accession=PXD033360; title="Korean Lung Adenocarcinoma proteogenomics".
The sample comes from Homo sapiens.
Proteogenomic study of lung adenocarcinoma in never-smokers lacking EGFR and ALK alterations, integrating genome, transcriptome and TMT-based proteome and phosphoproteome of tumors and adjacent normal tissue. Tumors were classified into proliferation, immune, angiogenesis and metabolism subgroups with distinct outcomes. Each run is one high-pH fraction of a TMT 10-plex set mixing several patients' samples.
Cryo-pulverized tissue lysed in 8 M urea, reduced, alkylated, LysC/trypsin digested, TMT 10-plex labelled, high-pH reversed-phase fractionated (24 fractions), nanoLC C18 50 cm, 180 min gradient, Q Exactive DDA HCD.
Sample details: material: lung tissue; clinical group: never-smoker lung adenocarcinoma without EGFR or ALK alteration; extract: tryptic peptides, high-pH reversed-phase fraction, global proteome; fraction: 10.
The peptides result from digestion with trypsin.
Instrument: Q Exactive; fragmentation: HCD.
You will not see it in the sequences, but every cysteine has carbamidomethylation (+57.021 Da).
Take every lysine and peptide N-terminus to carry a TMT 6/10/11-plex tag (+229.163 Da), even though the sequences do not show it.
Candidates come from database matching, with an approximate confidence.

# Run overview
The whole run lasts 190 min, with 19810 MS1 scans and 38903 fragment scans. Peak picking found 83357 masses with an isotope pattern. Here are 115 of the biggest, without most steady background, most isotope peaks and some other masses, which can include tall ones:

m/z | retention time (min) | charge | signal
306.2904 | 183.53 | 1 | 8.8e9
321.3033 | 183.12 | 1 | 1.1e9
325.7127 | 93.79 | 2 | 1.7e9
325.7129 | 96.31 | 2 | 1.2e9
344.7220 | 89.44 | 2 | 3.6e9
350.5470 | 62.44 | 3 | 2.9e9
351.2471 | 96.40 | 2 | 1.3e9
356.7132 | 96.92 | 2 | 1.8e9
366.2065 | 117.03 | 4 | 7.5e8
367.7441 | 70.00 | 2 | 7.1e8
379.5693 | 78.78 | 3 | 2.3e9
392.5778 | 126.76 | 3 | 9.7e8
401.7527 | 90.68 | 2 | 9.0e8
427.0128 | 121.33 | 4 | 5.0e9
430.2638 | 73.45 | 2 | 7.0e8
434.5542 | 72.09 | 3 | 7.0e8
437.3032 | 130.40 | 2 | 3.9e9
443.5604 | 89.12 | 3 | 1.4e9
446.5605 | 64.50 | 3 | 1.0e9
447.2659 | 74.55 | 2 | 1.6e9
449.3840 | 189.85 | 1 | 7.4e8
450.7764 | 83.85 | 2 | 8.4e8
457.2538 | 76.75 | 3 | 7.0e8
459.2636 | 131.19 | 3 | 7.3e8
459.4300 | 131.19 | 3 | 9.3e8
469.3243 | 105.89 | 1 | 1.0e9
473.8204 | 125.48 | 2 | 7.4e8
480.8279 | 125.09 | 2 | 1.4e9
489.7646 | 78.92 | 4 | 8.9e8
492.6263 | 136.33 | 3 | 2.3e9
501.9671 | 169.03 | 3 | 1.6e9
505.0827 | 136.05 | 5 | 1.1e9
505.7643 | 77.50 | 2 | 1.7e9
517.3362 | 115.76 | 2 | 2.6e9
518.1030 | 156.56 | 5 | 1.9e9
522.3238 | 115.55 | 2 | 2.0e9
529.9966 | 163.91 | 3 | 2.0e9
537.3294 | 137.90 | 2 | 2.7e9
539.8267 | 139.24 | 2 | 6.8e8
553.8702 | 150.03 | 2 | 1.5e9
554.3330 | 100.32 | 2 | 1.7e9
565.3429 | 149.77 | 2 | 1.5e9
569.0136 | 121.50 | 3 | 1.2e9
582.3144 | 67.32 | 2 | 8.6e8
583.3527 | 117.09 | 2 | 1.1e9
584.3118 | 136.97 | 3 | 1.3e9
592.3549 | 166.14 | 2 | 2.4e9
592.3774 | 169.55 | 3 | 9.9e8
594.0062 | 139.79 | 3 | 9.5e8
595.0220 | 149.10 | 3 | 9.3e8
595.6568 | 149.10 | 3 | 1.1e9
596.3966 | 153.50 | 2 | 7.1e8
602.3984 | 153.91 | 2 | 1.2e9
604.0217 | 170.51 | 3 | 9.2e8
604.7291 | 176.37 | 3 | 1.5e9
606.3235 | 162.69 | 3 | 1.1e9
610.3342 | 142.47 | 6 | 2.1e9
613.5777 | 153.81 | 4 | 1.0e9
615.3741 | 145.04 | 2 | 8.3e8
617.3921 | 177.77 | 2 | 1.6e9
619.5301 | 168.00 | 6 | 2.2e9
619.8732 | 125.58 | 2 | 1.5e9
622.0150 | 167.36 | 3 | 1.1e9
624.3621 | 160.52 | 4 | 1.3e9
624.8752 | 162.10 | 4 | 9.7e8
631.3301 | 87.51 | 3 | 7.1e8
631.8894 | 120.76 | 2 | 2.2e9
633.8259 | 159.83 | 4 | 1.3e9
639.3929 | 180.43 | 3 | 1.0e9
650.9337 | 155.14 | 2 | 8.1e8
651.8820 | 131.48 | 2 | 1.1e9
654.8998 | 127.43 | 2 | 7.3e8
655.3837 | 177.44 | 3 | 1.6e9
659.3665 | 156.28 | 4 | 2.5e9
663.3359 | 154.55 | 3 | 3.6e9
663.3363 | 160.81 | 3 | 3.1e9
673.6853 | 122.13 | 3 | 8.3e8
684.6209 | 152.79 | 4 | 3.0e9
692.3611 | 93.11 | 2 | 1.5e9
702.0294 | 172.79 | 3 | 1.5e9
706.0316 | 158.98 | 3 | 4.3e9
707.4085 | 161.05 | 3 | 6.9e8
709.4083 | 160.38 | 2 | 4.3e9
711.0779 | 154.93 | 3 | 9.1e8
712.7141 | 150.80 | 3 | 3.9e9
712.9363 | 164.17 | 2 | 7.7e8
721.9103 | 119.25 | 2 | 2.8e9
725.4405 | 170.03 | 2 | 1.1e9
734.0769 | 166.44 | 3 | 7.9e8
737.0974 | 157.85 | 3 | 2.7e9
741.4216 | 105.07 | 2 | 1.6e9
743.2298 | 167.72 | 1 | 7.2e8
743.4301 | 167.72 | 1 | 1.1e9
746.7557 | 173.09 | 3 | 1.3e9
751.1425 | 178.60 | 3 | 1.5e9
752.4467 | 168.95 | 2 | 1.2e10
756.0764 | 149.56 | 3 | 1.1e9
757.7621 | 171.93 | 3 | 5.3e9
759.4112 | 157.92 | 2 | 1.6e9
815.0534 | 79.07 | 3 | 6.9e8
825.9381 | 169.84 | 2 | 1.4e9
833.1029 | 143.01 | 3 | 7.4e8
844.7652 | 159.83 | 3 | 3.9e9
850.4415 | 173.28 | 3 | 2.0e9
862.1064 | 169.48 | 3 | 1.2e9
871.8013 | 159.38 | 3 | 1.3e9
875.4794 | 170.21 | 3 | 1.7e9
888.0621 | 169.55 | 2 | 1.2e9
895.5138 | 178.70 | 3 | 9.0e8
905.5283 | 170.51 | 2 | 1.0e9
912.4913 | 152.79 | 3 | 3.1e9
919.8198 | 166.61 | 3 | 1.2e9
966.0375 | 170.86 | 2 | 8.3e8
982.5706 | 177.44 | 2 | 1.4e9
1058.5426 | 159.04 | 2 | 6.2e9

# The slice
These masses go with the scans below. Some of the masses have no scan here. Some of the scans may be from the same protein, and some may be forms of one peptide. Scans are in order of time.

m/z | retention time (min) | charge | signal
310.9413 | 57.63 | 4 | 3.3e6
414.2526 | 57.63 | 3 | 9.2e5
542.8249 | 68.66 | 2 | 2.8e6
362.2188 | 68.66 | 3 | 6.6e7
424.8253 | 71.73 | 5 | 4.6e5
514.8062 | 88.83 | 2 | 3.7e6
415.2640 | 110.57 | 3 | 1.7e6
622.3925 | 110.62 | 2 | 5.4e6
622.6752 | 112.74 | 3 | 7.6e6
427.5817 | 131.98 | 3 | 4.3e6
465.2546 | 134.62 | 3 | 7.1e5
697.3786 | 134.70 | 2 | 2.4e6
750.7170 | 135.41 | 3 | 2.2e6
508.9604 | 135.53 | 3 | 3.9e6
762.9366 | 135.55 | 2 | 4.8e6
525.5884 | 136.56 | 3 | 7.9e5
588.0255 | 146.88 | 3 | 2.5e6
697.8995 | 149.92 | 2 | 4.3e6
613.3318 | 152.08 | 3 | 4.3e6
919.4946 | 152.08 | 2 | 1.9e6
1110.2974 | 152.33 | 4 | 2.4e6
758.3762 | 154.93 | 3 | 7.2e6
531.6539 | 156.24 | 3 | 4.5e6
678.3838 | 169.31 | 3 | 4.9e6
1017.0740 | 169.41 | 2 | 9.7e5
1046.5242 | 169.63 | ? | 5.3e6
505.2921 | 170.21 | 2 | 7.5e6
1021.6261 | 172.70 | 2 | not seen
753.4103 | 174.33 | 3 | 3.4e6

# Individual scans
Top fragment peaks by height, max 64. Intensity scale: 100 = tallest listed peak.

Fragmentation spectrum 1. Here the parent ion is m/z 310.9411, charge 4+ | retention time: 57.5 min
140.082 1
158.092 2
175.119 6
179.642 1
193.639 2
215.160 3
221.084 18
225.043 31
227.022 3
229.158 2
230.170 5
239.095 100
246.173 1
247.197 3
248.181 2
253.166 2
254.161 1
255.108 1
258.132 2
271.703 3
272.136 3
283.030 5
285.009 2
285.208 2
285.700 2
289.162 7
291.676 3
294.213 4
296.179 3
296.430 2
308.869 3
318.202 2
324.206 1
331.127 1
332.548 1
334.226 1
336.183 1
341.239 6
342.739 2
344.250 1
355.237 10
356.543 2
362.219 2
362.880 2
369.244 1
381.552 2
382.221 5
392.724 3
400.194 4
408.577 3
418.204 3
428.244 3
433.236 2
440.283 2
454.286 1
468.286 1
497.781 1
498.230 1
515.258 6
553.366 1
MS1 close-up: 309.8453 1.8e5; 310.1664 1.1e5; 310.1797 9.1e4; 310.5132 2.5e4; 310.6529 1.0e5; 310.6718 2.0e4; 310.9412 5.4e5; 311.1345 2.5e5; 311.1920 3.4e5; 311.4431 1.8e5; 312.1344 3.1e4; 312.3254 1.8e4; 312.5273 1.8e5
Best hit: RAIRPENR
Confidence: firm, 99%
Marked peaks: 158.09 [y1-NH3], 175.12 [y1], 193.64 [b1++], 229.16 [b2++], 230.17 [intact tag], 258.13 [y4++], 272.14 [y2-NH3], 285.70 [b3++], 289.16 [y2], 318.20 [b6+++], 336.18 [y5++], 355.24 [b4-NH3++], 392.72 [y6++], 400.19 [y3-H2O], 418.20 [y3], 428.24 [y7++], 440.28 [b2-NH3], 468.29 [b6-NH3++], 498.23 [y4-NH3], 515.26 [y4], 553.37 [b3-NH3]

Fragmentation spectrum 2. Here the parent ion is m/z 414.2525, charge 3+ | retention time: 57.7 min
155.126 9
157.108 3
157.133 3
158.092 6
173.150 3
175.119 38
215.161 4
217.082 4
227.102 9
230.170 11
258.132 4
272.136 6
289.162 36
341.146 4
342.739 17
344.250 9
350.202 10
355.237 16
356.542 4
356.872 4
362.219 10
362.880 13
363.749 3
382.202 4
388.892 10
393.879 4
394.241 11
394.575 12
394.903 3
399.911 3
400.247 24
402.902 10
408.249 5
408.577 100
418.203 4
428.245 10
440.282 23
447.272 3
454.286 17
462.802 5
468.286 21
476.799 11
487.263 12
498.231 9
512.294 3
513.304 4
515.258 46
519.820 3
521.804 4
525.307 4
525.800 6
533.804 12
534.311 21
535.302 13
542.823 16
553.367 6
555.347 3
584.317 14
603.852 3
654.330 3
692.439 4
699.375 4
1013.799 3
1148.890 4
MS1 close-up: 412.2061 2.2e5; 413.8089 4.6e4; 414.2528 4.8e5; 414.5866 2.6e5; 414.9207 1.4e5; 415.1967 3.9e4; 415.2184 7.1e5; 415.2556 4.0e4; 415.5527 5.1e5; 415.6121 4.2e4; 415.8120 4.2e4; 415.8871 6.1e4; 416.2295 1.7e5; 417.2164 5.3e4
The same neutral mass as scan 1, in a different charge state and at about the same time. Shared peaks include that scan's y1, y2, y3, y4, y4++ and y7++.
Best hit: RAIRPENR
Confidence: firm, 98%
Marked peaks: 157.11 [y1-H2O], 158.09 [y1-NH3], 175.12 [y1], 227.10 [PE internal], 230.17 [intact tag], 258.13 [y4++], 272.14 [y2-NH3], 289.16 [y2], 341.15 [PEN internal], 355.24 [b4-NH3++], 363.75 [b4++], 408.25 [prec-H2O+++], 408.58 [prec-NH3+++], 418.20 [y3], 428.25 [y7++], 440.28 [b2-NH3], 468.29 [b6-NH3++], 476.80 [b6++], 498.23 [y4-NH3], 515.26 [y4], 525.31 [b7-NH3++], 553.37 [b3-NH3], 654.33 [y5-NH3]

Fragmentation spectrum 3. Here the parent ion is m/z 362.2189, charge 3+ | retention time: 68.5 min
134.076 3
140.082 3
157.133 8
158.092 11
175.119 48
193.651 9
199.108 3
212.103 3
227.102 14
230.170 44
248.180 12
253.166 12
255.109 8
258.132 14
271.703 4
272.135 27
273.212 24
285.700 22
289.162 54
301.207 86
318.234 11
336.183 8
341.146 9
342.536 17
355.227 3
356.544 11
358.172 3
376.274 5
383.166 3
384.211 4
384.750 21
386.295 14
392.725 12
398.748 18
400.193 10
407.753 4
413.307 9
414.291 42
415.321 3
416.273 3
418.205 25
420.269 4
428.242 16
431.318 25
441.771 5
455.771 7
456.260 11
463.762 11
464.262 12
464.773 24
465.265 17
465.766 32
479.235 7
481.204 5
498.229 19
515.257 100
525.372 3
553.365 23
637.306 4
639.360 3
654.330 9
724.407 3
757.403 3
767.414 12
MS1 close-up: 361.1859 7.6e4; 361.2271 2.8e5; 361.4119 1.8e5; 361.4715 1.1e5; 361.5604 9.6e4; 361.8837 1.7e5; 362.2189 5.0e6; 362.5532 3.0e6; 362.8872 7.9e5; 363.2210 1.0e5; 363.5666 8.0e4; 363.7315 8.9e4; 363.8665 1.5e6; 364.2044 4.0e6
Against scan 1, the neutral mass is about 156.10 Da lighter. Recurring here: that scan's y1, y2, y3, y4, y4++, y5++ and y6++.
Best hit: AIRPENR
Confidence: firm, 99%
Marked peaks: 158.09 [y1-NH3], 175.12 [y1], 199.11 [PE-CO internal], 227.10 [PE internal], 230.17 [intact tag], 258.13 [y4++], 272.14 [y2-NH3], 273.21 [a1], 285.70 [b3++], 289.16 [y2], 301.21 [b1], 336.18 [y5++], 341.15 [PEN internal], 356.54 [prec-NH3+++], 384.21 [y6-NH3++], 386.30 [a2], 392.73 [y6++], 398.75 [b5++], 400.19 [y3-H2O], 414.29 [b2], 418.21 [y3], 455.77 [b6++], 498.23 [y4-NH3], 515.26 [y4], 553.37 [b3-NH3], 654.33 [y5-NH3], 767.41 [y6-NH3]

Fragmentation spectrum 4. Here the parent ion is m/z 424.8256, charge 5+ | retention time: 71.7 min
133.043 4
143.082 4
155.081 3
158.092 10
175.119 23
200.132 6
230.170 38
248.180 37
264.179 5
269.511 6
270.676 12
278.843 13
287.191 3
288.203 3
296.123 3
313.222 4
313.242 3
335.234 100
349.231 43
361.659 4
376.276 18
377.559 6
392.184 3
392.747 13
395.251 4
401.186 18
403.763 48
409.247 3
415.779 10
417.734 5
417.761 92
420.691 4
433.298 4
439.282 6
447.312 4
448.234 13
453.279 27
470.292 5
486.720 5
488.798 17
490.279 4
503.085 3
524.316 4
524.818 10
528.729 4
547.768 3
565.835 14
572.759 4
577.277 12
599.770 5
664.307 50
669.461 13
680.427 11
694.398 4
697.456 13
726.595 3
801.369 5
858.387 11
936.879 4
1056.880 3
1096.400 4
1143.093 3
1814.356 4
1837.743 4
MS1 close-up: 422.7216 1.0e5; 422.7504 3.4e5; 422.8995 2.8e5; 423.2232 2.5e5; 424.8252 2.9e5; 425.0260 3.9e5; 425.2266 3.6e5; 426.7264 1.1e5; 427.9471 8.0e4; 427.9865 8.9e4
Best hit: RTPIHAAATNGHSECLR
Confidence: firm, 99%
Marked peaks: 133.04 [Imm-C(cam)], 143.08 [AA internal], 158.09 [y1-NH3], 175.12 [y1], 230.17 [intact tag], 278.84 [b5+++], 288.20 [y2], 349.23 [b4++], 392.18 [y6-H2O++], 401.19 [y6++], 409.25 [b5-NH3++], 417.76 [b5++], 420.69 [y7-H2O++], 448.23 [y3], 453.28 [b6++], 470.29 [b2-NH3], 486.72 [y8++], 488.80 [b7++], 490.28 [PIHAA internal], 524.32 [b8++], 528.73 [y9-NH3++], 565.84 [b9-H2O++], 572.76 [y10++], 577.28 [y4], 599.77 [y11-NH3++], 664.31 [y5], 669.46 [a4], 680.43 [b4-NH3], 697.46 [b4], 801.37 [y6], 858.39 [y7]

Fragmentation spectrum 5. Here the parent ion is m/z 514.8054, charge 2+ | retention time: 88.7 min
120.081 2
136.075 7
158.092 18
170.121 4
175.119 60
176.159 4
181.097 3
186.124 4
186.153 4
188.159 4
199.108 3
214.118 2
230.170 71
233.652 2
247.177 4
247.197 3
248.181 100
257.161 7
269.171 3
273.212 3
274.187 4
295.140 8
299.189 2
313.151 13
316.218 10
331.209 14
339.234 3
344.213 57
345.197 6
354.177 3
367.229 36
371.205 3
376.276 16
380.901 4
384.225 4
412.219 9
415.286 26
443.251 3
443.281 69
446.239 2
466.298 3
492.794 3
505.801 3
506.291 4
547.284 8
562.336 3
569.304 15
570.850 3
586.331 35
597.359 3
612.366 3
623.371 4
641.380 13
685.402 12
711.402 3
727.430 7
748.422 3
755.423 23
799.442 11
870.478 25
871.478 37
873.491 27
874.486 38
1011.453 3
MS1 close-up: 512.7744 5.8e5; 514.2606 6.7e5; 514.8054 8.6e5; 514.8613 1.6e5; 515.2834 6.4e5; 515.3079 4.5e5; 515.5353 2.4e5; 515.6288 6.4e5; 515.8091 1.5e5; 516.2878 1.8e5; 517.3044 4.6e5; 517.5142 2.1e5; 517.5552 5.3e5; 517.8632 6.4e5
Best hit: NVPTNVR
Confidence: good, 95%
Marked peaks: 158.09 [y1-NH3], 175.12 [y1], 181.10 [PT-H2O internal], 186.12 [NV-CO internal], 199.11 [PT internal], 214.12 [NV internal], 230.17 [intact tag], 257.16 [y2-NH3], 274.19 [y2], 295.14 [PTN-H2O internal], 313.15 [PTN internal], 316.22 [a1], 344.21 [b1], 371.21 [y3-NH3], 412.22 [VPTN internal], 415.29 [a2], 443.28 [b2], 505.80 [prec-H2O++], 506.29 [prec-NH3++], 569.30 [y5-NH3], 586.33 [y5], 623.37 [b4-H2O], 641.38 [b4], 685.40 [y6], 727.43 [a5], 755.42 [b5]

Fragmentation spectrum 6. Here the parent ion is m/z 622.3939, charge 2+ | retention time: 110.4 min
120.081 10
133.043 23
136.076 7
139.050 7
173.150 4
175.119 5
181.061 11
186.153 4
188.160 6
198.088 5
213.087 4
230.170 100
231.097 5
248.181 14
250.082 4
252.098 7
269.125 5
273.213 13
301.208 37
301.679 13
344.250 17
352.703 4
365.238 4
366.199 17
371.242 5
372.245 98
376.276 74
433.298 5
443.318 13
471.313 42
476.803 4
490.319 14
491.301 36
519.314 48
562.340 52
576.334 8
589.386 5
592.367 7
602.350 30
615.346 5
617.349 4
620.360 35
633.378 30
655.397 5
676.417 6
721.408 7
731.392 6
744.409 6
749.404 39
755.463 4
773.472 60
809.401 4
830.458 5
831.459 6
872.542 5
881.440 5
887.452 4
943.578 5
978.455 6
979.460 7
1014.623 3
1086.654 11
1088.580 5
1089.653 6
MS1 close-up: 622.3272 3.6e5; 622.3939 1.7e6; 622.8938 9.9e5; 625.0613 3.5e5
Best hit: AAVPSVNK
Confidence: firm, 99%
Marked peaks: 230.17 [intact tag], 273.21 [a1], 301.21 [b1], 344.25 [a2], 372.25 [b2], 376.28 [y1], 443.32 [a3], 471.31 [b3], 490.32 [y2], 589.39 [y3], 655.40 [b5], 676.42 [y4], 755.46 [y5-H2O], 773.47 [y5], 872.54 [y6], 943.58 [y7]

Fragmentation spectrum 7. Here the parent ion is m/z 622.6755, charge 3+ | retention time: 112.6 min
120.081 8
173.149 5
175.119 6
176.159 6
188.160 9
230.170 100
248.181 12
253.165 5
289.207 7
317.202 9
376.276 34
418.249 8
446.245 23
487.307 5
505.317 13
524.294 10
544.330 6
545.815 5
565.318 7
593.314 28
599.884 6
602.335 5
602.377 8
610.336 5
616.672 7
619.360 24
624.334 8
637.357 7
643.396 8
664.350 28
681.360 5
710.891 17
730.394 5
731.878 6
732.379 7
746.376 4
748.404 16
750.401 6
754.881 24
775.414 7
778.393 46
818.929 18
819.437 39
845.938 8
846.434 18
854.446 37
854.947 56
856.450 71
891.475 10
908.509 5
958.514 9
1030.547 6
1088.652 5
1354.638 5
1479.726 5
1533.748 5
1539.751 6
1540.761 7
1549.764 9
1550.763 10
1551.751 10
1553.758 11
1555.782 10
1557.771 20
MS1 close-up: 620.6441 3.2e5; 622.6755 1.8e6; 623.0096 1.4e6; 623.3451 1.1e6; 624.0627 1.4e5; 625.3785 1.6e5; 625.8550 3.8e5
Best hit: SEFANLRAENEK
Confidence: firm, 99%
Marked peaks: 120.08 [Imm-F], 230.17 [intact tag], 253.17 [y2++], 289.21 [a1], 317.20 [b1], 376.28 [y1], 418.25 [a2], 446.25 [b2], 487.31 [y2-H2O], 505.32 [y2], 524.29 [b7++], 565.32 [a3], 593.31 [b3], 602.34 [y3-NH3], 616.67 [prec-H2O+++], 619.36 [y3], 624.33 [b9++], 637.36 [y9++], 664.35 [b4], 681.36 [b10++], 710.89 [y10++], 730.39 [y4-H2O], 748.40 [y4], 750.40 [a5], 775.41 [y11++], 778.39 [b5], 819.44 [y5], 891.48 [b6], 958.51 [y6-NH3], 1030.55 [b7-NH3]

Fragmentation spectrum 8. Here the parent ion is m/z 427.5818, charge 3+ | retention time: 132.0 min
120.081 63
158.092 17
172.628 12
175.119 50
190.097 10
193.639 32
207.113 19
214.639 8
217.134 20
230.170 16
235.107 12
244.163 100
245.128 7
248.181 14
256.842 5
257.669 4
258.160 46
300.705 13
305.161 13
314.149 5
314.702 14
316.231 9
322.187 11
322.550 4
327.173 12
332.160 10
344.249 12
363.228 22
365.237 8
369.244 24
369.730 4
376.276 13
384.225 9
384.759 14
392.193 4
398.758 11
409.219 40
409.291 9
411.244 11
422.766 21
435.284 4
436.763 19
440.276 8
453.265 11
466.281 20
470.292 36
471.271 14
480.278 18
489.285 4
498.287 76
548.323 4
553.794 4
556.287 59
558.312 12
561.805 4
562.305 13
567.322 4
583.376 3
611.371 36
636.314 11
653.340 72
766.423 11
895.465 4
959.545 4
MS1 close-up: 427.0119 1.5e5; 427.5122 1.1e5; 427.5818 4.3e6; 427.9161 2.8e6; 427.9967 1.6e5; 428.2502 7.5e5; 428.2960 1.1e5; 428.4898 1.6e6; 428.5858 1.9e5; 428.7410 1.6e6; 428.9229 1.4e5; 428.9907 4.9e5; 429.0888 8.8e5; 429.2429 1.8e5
Best hit: RELPFSFR
Confidence: firm, 99%
Marked peaks: 120.08 [Imm-F], 158.09 [y1-NH3], 175.12 [y1], 193.64 [b1++], 207.11 [FS-CO internal], 217.13 [PF-CO internal], 230.17 [intact tag], 235.11 [FS internal], 245.13 [PF internal], 258.16 [b2++], 305.16 [y2-NH3], 314.15 [PFS-H2O internal], 314.70 [b3++], 322.19 [y2], 327.17 [y5++], 332.16 [PFS internal], 363.23 [b4++], 392.19 [y3-NH3], 409.22 [y3], 436.76 [b5++], 471.27 [b6-H2O++], 480.28 [b6++], 498.29 [b2-NH3], 556.29 [y4], 611.37 [b3-NH3], 636.31 [y5-NH3], 653.34 [y5], 766.42 [y6], 895.47 [y7], 959.55 [b6]

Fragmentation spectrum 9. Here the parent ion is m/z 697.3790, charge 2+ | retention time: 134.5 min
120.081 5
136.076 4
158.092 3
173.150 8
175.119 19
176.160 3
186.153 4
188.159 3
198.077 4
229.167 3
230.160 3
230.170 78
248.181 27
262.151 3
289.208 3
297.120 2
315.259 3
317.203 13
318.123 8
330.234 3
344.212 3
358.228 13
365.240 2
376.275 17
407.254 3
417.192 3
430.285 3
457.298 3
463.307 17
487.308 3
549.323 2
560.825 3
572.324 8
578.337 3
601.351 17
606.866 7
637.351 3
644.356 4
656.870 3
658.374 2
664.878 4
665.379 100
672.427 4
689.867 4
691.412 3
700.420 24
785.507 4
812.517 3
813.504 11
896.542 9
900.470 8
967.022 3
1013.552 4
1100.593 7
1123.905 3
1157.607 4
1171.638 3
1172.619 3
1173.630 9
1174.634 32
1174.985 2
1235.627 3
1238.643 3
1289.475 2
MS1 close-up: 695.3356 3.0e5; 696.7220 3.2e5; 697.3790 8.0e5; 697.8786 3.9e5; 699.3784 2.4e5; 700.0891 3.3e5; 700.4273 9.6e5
Best hit: SLGNVIM(+15.99)VCR
Confidence: firm, 99%
Marked peaks: 158.09 [y1-NH3], 175.12 [y1], 230.17 [intact tag], 289.21 [a1], 317.20 [b1], 318.12 [y2-NH3], 417.19 [y3-NH3], 430.29 [b2], 487.31 [b3], 601.35 [b4], 665.38 [prec-CH4SO++], 672.43 [a5], 700.42 [b5], 785.51 [a6], 813.50 [b6], 896.54 [b7-CH4SO], 900.47 [y8-CH4SO], 1013.55 [y9-CH4SO]

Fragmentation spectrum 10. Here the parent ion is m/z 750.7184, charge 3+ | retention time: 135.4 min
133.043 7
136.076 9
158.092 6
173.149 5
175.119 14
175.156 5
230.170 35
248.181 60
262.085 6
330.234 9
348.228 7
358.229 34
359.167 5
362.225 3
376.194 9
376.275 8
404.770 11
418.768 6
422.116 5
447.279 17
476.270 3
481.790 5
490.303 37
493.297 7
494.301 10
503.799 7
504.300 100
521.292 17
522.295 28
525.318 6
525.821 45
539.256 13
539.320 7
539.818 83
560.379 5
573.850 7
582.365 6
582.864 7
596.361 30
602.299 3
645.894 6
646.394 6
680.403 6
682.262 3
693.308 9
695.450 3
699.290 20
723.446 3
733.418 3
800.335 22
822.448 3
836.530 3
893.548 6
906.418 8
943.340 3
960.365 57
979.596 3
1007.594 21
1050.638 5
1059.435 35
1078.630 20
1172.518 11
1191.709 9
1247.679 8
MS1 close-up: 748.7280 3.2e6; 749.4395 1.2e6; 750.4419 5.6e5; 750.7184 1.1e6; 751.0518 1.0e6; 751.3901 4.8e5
Best hit: DTSCVNPPTVQNAYIVSR
Confidence: fair, 65%
Other possibilities: QAGHGGTATDTGRAGSGARHR (speculative, 10%); something unlisted (speculative, 25%)
Marked peaks under the best match: 133.04 [Imm-C(cam)], 136.08 [Imm-Y], 158.09 [y1-NH3], 175.12 [y1], 230.17 [intact tag], 693.31 [b4], 822.45 [y7], 906.42 [b6], 1247.68 [y11]

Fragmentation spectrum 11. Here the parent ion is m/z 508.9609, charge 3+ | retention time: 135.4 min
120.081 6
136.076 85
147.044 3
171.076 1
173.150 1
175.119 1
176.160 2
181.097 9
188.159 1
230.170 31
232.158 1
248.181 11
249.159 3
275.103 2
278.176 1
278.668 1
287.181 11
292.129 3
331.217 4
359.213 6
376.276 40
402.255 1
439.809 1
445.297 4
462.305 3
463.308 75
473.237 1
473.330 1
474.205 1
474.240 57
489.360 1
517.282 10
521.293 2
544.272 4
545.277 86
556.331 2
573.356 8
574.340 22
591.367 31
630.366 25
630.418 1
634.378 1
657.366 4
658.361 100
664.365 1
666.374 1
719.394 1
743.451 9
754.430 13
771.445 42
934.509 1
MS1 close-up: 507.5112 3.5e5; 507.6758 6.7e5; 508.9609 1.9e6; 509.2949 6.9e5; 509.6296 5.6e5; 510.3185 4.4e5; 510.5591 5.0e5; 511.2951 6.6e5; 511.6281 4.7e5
Best hit: EDALLYQSK
Confidence: firm, 99%
Marked peaks: 136.08 [Imm-Y], 230.17 [intact tag], 232.16 [y2++], 287.18 [y3-H2O++], 292.13 [YQ internal], 331.22 [a1], 359.21 [b1], 376.28 [y1], 445.30 [y2-H2O], 463.31 [y2], 474.24 [b2], 517.28 [a3], 545.28 [b3], 573.36 [y3-H2O], 574.34 [y3-NH3], 591.37 [y3], 630.37 [a4], 658.36 [b4], 743.45 [a5], 754.43 [y4], 771.45 [b5], 934.51 [b6]

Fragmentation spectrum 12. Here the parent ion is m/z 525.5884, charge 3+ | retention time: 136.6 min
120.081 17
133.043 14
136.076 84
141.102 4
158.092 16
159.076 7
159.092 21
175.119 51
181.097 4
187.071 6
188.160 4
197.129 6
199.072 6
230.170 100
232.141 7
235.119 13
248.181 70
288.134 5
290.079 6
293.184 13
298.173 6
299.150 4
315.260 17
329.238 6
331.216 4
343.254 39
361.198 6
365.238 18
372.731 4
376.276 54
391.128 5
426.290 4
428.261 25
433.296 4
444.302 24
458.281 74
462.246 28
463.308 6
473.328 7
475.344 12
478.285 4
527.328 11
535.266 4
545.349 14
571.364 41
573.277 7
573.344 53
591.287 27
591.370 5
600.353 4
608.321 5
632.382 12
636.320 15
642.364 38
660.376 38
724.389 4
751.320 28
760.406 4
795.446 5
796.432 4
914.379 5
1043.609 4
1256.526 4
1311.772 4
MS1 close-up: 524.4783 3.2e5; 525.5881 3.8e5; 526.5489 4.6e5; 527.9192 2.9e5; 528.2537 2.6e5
Best hit: LTESYCETWR selected as M+1
Confidence: firm, 99%
Marked peaks: 133.04 [Imm-C(cam)], 136.08 [Imm-Y], 158.09 [y1-NH3], 159.09 [Imm-W], 175.12 [y1], 230.17 [intact tag], 288.13 [TW internal], 290.08 [CE internal], 315.26 [a1], 343.25 [b1], 361.20 [y2], 391.13 [CET internal], 426.29 [b2-H2O], 444.30 [b2], 462.25 [y3], 545.35 [a3], 573.28 [y4-H2O], 573.34 [b3], 591.29 [y4], 632.38 [a4], 642.36 [b4-H2O], 660.38 [b4], 751.32 [y5], 914.38 [y6]

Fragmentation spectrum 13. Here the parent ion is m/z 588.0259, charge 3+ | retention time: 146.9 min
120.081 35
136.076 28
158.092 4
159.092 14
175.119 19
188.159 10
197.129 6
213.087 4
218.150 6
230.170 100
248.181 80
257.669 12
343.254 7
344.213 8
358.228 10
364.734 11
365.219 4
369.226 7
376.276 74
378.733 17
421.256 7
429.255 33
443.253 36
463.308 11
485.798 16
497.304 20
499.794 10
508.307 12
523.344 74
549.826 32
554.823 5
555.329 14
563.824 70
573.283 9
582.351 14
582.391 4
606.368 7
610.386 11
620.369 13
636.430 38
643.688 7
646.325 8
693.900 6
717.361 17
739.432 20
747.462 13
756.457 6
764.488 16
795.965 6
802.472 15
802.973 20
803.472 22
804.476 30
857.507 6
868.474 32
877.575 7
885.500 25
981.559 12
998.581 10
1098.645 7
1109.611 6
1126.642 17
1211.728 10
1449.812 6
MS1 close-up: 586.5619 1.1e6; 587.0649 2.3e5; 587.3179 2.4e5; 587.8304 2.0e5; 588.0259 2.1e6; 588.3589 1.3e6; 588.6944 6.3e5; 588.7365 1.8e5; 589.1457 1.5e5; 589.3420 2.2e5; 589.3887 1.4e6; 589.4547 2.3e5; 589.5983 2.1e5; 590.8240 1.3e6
Best hit: QRLEELQLFK
Confidence: firm, 99%
Marked peaks: 120.08 [Imm-F], 230.17 [intact tag], 257.67 [b2++], 358.23 [b1], 376.28 [y1], 378.73 [b4++], 443.25 [b5++], 497.30 [b2-NH3], 499.79 [b6++], 523.34 [y2], 554.82 [b7-H2O++], 563.82 [b7++], 582.35 [prec-NH3+++], 610.39 [b3-NH3], 620.37 [b8++], 636.43 [y3], 693.90 [b9++], 739.43 [b4-NH3], 747.46 [y4-NH3], 756.46 [b4], 764.49 [y4], 857.51 [a5], 868.47 [b5-NH3], 877.58 [y5], 885.50 [b5], 981.56 [b6-NH3], 998.58 [b6], 1098.65 [a7], 1109.61 [b7-NH3], 1126.64 [b7]

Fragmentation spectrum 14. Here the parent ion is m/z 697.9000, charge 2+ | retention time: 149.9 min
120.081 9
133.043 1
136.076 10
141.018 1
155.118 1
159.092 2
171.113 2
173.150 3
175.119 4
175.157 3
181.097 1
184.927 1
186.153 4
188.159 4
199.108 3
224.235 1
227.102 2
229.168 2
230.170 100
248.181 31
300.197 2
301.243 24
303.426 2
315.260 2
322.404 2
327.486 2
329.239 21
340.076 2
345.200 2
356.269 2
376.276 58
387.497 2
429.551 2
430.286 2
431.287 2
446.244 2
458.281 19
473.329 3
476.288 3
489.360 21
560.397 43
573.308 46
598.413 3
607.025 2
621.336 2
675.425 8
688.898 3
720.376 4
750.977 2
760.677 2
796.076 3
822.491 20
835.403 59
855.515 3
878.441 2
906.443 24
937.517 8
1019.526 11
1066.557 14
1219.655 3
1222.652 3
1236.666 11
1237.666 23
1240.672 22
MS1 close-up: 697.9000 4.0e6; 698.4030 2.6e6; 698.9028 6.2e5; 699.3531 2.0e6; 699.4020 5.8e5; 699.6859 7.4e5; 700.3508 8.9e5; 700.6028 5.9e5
Best hit: VEDFDALK
Confidence: firm, 99%
Marked peaks: 120.08 [Imm-F], 230.17 [intact tag], 301.24 [a1], 329.24 [b1], 376.28 [y1], 430.29 [a2], 458.28 [b2], 489.36 [y2], 560.40 [y3], 573.31 [b3], 675.43 [y4], 688.90 [prec-H2O++], 720.38 [b4], 822.49 [y5], 835.40 [b5], 878.44 [a6], 906.44 [b6], 937.52 [y6], 1019.53 [b7], 1066.56 [y7]

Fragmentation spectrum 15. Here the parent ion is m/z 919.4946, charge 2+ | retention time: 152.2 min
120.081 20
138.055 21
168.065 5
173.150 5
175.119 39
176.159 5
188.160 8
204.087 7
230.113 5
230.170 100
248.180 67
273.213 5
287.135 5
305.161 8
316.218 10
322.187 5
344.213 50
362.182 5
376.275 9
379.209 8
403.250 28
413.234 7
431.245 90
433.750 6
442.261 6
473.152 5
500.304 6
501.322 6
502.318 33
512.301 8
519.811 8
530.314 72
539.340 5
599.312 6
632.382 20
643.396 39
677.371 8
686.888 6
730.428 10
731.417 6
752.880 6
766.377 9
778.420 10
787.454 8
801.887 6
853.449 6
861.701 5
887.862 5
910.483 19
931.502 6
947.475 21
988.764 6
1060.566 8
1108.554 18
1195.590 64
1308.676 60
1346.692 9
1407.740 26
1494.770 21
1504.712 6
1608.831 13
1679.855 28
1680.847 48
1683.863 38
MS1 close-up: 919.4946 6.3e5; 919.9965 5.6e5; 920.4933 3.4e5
Best hit: NSVISGCITGGAIGFR
Confidence: firm, 99%
Marked peaks: 120.08 [Imm-F], 175.12 [y1], 230.17 [intact tag], 287.14 [TGGA internal], 305.16 [y2-NH3], 316.22 [a1], 322.19 [y2], 344.21 [b1], 362.18 [y3-NH3], 379.21 [y3], 403.25 [a2], 413.23 [b2-H2O], 431.25 [b2], 502.32 [a3], 512.30 [b3-H2O], 530.31 [b3], 643.40 [b4], 677.37 [y7], 730.43 [b5], 778.42 [y8], 787.45 [b6], 910.48 [prec-H2O++], 947.48 [b7], 1060.57 [b8], 1108.55 [y11], 1195.59 [y12], 1308.68 [y13], 1346.69 [b12], 1407.74 [y14], 1494.77 [y15]

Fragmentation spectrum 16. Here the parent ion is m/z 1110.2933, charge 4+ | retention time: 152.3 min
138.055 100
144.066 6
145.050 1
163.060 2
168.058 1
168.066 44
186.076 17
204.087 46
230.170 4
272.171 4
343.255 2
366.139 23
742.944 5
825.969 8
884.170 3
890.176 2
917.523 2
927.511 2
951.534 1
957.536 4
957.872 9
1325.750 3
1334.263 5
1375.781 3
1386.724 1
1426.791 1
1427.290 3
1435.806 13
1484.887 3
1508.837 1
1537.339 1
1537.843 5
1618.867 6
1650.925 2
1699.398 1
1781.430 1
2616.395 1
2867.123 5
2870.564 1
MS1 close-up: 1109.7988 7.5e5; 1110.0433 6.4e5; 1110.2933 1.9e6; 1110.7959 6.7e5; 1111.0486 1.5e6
Best hit: not identified

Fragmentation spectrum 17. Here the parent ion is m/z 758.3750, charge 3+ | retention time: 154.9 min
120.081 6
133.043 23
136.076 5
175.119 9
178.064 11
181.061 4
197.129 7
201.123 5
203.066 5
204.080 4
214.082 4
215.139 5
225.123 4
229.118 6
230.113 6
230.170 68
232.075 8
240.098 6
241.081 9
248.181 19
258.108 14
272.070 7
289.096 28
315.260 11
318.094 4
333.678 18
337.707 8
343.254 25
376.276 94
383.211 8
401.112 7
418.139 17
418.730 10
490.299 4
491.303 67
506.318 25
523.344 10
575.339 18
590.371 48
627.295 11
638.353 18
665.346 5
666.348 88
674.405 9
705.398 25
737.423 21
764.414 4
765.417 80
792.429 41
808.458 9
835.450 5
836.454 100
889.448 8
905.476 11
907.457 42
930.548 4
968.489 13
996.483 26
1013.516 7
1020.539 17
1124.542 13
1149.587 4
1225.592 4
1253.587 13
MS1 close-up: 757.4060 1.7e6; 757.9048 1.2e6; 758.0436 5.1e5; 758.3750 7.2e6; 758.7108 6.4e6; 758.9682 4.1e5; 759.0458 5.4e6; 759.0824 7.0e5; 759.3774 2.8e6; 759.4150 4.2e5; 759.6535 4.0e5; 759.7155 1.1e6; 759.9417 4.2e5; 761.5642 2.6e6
Best hit: IYCVACQELDSDVDK
Confidence: firm, 99%
Marked peaks: 133.04 [Imm-C(cam)], 136.08 [Imm-Y], 201.12 [LD-CO internal], 203.07 [DS internal], 204.08 [AC-CO internal], 229.12 [LD internal], 230.11 [QE-CO internal], 230.17 [intact tag], 232.08 [AC internal], 240.10 [QE-H2O internal], 258.11 [QE internal], 289.10 [CQ internal], 315.26 [a1], 318.09 [DSD internal], 343.25 [b1], 376.28 [y1], 418.14 [CQE internal], 491.30 [y2], 506.32 [b2], 590.37 [y3], 638.35 [a3], 666.35 [b3], 705.40 [y4], 737.42 [a4], 765.42 [b4], 792.43 [y5], 808.46 [a5], 836.45 [b5], 889.45 [y6-H2O], 907.46 [y6], 968.49 [a6], 996.48 [b6], 1020.54 [y7], 1124.54 [b7], 1149.59 [y8], 1225.59 [a8], 1253.59 [b8]

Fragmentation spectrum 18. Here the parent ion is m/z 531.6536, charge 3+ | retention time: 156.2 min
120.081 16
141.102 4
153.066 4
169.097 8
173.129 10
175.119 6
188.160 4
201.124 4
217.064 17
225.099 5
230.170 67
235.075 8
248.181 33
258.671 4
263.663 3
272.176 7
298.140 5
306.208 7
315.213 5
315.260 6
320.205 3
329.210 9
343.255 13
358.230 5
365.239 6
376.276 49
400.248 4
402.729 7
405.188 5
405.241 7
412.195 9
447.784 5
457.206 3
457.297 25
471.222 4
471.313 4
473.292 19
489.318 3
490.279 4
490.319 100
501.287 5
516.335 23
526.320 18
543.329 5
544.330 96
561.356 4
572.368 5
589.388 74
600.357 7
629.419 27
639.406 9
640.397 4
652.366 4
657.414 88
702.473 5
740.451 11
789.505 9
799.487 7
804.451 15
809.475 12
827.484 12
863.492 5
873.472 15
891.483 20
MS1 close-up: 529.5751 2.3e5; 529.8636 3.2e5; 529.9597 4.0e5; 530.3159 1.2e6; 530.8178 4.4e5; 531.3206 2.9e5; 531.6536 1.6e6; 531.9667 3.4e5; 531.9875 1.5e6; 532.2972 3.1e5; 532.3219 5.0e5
Best hit: LNSLM(+15.99)SLVNK
Confidence: firm, 99%
Marked peaks: 173.13 [SL-CO internal], 201.12 [SL internal], 217.06 [M(+15.99)S-H2O internal], 230.17 [intact tag], 235.08 [M(+15.99)S internal], 315.26 [a1], 343.26 [b1], 376.28 [y1], 457.30 [b2], 473.29 [y2-NH3], 490.32 [y2], 516.34 [a3], 526.32 [b3-H2O], 544.33 [b3], 589.39 [y3], 629.42 [a4], 639.41 [b4-H2O], 657.41 [b4], 702.47 [y4], 740.45 [b5-CH4SO], 789.51 [y5], 804.45 [b5], 827.48 [b6-CH4SO], 863.49 [a6], 873.47 [b6-H2O], 891.48 [b6]

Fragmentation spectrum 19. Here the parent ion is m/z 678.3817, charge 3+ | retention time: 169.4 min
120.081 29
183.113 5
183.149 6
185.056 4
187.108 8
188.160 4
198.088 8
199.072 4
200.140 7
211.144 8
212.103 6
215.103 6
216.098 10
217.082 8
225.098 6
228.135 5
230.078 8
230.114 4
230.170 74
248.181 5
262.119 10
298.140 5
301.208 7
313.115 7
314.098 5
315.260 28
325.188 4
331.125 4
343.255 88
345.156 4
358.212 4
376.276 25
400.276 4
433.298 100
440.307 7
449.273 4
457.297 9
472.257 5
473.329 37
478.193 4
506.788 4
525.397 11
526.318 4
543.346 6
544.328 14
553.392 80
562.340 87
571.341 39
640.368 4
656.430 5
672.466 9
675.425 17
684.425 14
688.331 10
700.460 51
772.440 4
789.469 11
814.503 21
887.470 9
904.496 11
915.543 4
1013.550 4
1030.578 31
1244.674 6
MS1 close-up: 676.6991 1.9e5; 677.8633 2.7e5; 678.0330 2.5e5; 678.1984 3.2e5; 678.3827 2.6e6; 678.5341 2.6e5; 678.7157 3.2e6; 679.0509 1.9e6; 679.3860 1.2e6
Best hit: IPLFNTDVDNLEGK
Confidence: firm, 99%
Marked peaks: 120.08 [Imm-F], 183.15 [PL-CO internal], 187.11 [DV-CO internal], 198.09 [NT-H2O internal], 199.07 [TD-H2O internal], 200.14 [NL-CO internal], 211.14 [PL internal], 215.10 [DV internal], 216.10 [NT internal], 217.08 [TD internal], 228.14 [NL internal], 230.08 [DN internal], 230.17 [intact tag], 262.12 [FN internal], 313.12 [NTD-H2O internal], 315.26 [a1], 331.13 [NTD internal], 343.26 [b1], 358.21 [PLF internal], 376.28 [y1], 433.30 [y2], 440.31 [b2], 472.26 [PLFN internal], 478.19 [FNTD internal], 525.40 [a3], 544.33 [y3-H2O], 553.39 [b3], 562.34 [y3], 672.47 [a4], 675.43 [y4], 688.33 [PLFNTD internal], 700.46 [b4], 772.44 [y5-NH3], 789.47 [y5], 814.50 [b5], 887.47 [y6-NH3], 904.50 [y6], 915.54 [b6], 1013.55 [b7-NH3], 1030.58 [b7], 1244.67 [b9]

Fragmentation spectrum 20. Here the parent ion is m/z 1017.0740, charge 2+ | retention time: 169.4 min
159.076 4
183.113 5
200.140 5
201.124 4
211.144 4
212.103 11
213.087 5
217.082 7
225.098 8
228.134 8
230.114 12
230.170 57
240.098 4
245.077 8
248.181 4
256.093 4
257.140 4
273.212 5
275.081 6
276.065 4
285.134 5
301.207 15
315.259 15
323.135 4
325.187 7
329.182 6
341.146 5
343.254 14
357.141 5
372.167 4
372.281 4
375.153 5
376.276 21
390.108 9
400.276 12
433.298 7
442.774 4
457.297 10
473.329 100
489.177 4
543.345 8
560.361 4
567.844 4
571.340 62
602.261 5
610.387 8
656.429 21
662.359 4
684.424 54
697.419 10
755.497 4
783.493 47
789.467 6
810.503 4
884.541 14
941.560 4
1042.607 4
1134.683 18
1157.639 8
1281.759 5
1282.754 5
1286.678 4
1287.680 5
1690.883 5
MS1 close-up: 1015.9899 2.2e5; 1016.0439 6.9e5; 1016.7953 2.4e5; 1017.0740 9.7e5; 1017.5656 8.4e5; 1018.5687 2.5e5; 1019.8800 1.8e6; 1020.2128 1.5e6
The same neutral mass as scan 19, at another charge and at about the same time. Recurring here: scan 19's b1, y1, y2 and y5.
Best hit: IPLFNTDVDNLEGK
Confidence: tentative, 55%
Other possibilities: something unlisted (tentative, 45%)
Marked peaks: 230.17 [intact tag], 315.26 [a1], 343.25 [b1], 376.28 [y1], 433.30 [y2], 789.47 [y5], 1690.88 [y13]

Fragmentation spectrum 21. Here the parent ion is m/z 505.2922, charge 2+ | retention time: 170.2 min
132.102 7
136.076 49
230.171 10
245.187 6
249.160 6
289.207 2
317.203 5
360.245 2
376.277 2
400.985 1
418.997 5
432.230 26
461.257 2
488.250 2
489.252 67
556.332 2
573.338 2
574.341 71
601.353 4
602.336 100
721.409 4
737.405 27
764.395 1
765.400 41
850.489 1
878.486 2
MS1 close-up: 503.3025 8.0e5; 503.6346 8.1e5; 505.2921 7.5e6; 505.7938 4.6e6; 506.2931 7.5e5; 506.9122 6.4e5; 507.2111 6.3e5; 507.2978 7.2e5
Best hit: SDGIYII
Confidence: fair, 65%
Other possibilities: SDGLYLL (speculative, 35%)
Marked peaks under the best match: 132.10 [y1], 136.08 [Imm-Y], 230.17 [intact tag], 245.19 [y2], 289.21 [a1], 317.20 [b1], 432.23 [b2], 461.26 [a3], 489.25 [b3], 574.34 [a4], 602.34 [b4], 737.41 [a5], 765.40 [b5], 850.49 [a6], 878.49 [b6]

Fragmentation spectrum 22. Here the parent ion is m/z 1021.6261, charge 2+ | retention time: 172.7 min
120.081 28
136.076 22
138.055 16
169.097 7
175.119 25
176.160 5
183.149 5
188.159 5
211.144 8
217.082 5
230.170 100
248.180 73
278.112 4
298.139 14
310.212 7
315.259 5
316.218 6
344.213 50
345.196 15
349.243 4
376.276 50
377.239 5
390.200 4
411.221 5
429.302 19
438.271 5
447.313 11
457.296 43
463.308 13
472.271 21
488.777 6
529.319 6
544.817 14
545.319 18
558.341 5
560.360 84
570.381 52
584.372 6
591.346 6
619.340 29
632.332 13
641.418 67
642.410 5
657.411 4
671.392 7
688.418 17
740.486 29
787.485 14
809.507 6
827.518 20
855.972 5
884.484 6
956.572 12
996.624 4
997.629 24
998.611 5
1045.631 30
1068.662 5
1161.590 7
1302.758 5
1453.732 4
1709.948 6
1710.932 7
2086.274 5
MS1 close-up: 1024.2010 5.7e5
Best hit: NILAVSFAPLVQPSK
Confidence: firm, 99%
Marked peaks: 120.08 [Imm-F], 169.10 [AP internal], 183.15 [PL-CO internal], 211.14 [PL internal], 230.17 [intact tag], 310.21 [PLV internal], 316.22 [a1], 344.21 [b1], 376.28 [y1], 429.30 [a2], 438.27 [PLVQ internal], 457.30 [b2], 463.31 [y2], 560.36 [y3], 570.38 [b3], 641.42 [b4], 671.39 [y4-NH3], 688.42 [y4], 740.49 [b5], 787.49 [y5], 809.51 [b6-H2O], 827.52 [b6], 956.57 [b7-H2O], 997.63 [y7], 1045.63 [b8], 1068.66 [y8], 1302.76 [y10]

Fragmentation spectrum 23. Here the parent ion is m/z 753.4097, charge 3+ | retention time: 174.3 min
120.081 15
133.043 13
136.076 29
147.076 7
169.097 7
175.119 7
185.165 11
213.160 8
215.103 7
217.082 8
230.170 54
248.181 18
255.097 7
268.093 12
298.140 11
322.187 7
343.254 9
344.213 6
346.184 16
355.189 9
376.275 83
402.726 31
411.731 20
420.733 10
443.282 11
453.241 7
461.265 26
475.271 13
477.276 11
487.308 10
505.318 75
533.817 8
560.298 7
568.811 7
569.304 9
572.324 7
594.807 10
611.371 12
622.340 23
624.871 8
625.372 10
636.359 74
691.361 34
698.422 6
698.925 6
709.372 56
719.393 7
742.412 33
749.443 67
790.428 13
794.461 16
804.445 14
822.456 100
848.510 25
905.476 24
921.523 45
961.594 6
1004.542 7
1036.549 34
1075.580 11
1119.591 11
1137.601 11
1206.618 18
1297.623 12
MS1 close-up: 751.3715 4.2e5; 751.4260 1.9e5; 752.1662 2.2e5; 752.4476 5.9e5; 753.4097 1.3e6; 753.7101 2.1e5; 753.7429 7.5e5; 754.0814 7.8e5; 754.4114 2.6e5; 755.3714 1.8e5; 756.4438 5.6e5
Best hit: SGTFSLVDTCLVLMEK
Confidence: firm, 99%
Marked peaks: 120.08 [Imm-F], 133.04 [Imm-C(cam)], 185.17 [LV-CO internal], 213.16 [LV internal], 215.10 [VD internal], 217.08 [DT internal], 230.17 [intact tag], 376.28 [y1], 475.27 [b3], 487.31 [y2-H2O], 505.32 [y2], 622.34 [b4], 636.36 [y3], 691.36 [b5-H2O], 709.37 [b5], 749.44 [y4], 794.46 [a6], 804.45 [b6-H2O], 822.46 [b6], 848.51 [y5], 921.52 [b7], 961.59 [y6], 1036.55 [b8], 1119.59 [b9-H2O], 1137.60 [b9], 1297.62 [b10]

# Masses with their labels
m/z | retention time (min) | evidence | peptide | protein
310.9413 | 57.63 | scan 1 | RAIRPENR | EMD
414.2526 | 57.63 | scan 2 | RAIRPENR | EMD
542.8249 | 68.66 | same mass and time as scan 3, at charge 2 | AIRPENR | EMD
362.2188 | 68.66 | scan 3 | AIRPENR | EMD
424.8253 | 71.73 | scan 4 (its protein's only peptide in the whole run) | RTPIHAAATNGHSECLR | ANKRD28 (rests on one peptide)
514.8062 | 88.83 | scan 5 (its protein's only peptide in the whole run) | NVPTNVR | ANKHD1 (rests on one peptide)
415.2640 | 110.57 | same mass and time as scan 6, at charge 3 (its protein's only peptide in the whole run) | AAVPSVNK | MANBAL (rests on one peptide)
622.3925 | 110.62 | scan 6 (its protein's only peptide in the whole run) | AAVPSVNK | MANBAL (rests on one peptide)
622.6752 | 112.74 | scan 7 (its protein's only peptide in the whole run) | SEFANLRAENEK | CCDC90B (rests on one peptide)
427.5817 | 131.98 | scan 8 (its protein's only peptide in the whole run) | RELPFSFR | GSDMB (rests on one peptide)
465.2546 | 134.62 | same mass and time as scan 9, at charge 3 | SLGNVIM(+15.99)VCR | CFH
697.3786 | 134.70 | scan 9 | SLGNVIM(+15.99)VCR | CFH
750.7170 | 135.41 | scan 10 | DTSCVNPPTVQNAYIVSR (uncertain) | CFH, if the peptide is right
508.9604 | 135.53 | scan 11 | EDALLYQSK | EMD
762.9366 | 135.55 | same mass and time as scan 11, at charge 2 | EDALLYQSK | EMD
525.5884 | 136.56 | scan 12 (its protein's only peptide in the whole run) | LTESYCETWR selected as M+1 | COL18A1 (rests on one peptide)
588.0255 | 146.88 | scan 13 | QRLEELQLFK | PUS7
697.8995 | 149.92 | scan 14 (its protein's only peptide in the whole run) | VEDFDALK | ITGAX (rests on one peptide)
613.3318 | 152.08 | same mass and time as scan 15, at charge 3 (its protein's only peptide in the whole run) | NSVISGCITGGAIGFR | TIMM22 (rests on one peptide)
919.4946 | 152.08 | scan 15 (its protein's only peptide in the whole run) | NSVISGCITGGAIGFR | TIMM22 (rests on one peptide)
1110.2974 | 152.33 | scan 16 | unlabelled | -
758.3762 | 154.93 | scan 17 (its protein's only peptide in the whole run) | IYCVACQELDSDVDK | ZNRD2 (rests on one peptide)
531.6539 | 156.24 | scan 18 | LNSLM(+15.99)SLVNK | PSMD12
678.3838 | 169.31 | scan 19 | IPLFNTDVDNLEGK | PUS7
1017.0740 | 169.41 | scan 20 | IPLFNTDVDNLEGK (uncertain) | PUS7, if the peptide is right
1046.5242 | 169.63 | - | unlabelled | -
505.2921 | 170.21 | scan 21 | SDGIYII (I or L uncertain) | RPSA2 (or a close relative)
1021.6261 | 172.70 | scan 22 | NILAVSFAPLVQPSK | PCMTD1
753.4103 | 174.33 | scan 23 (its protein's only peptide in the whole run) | SGTFSLVDTCLVLMEK | PTPN2 (rests on one peptide)

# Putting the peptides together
- Scans 1, 2, 3 and 11: 3 peptides of Emerin (EMD, P50402). These scans cover residues 80-88 and 204-211 of its 254 residues.
- Scans 13 and 19: 2 peptides of Pseudouridylate synthase 7 homolog (PUS7, Q96PZ0). These scans cover residues 177-186 and 596-609 of its 661 residues. Scan 20 may belong here too.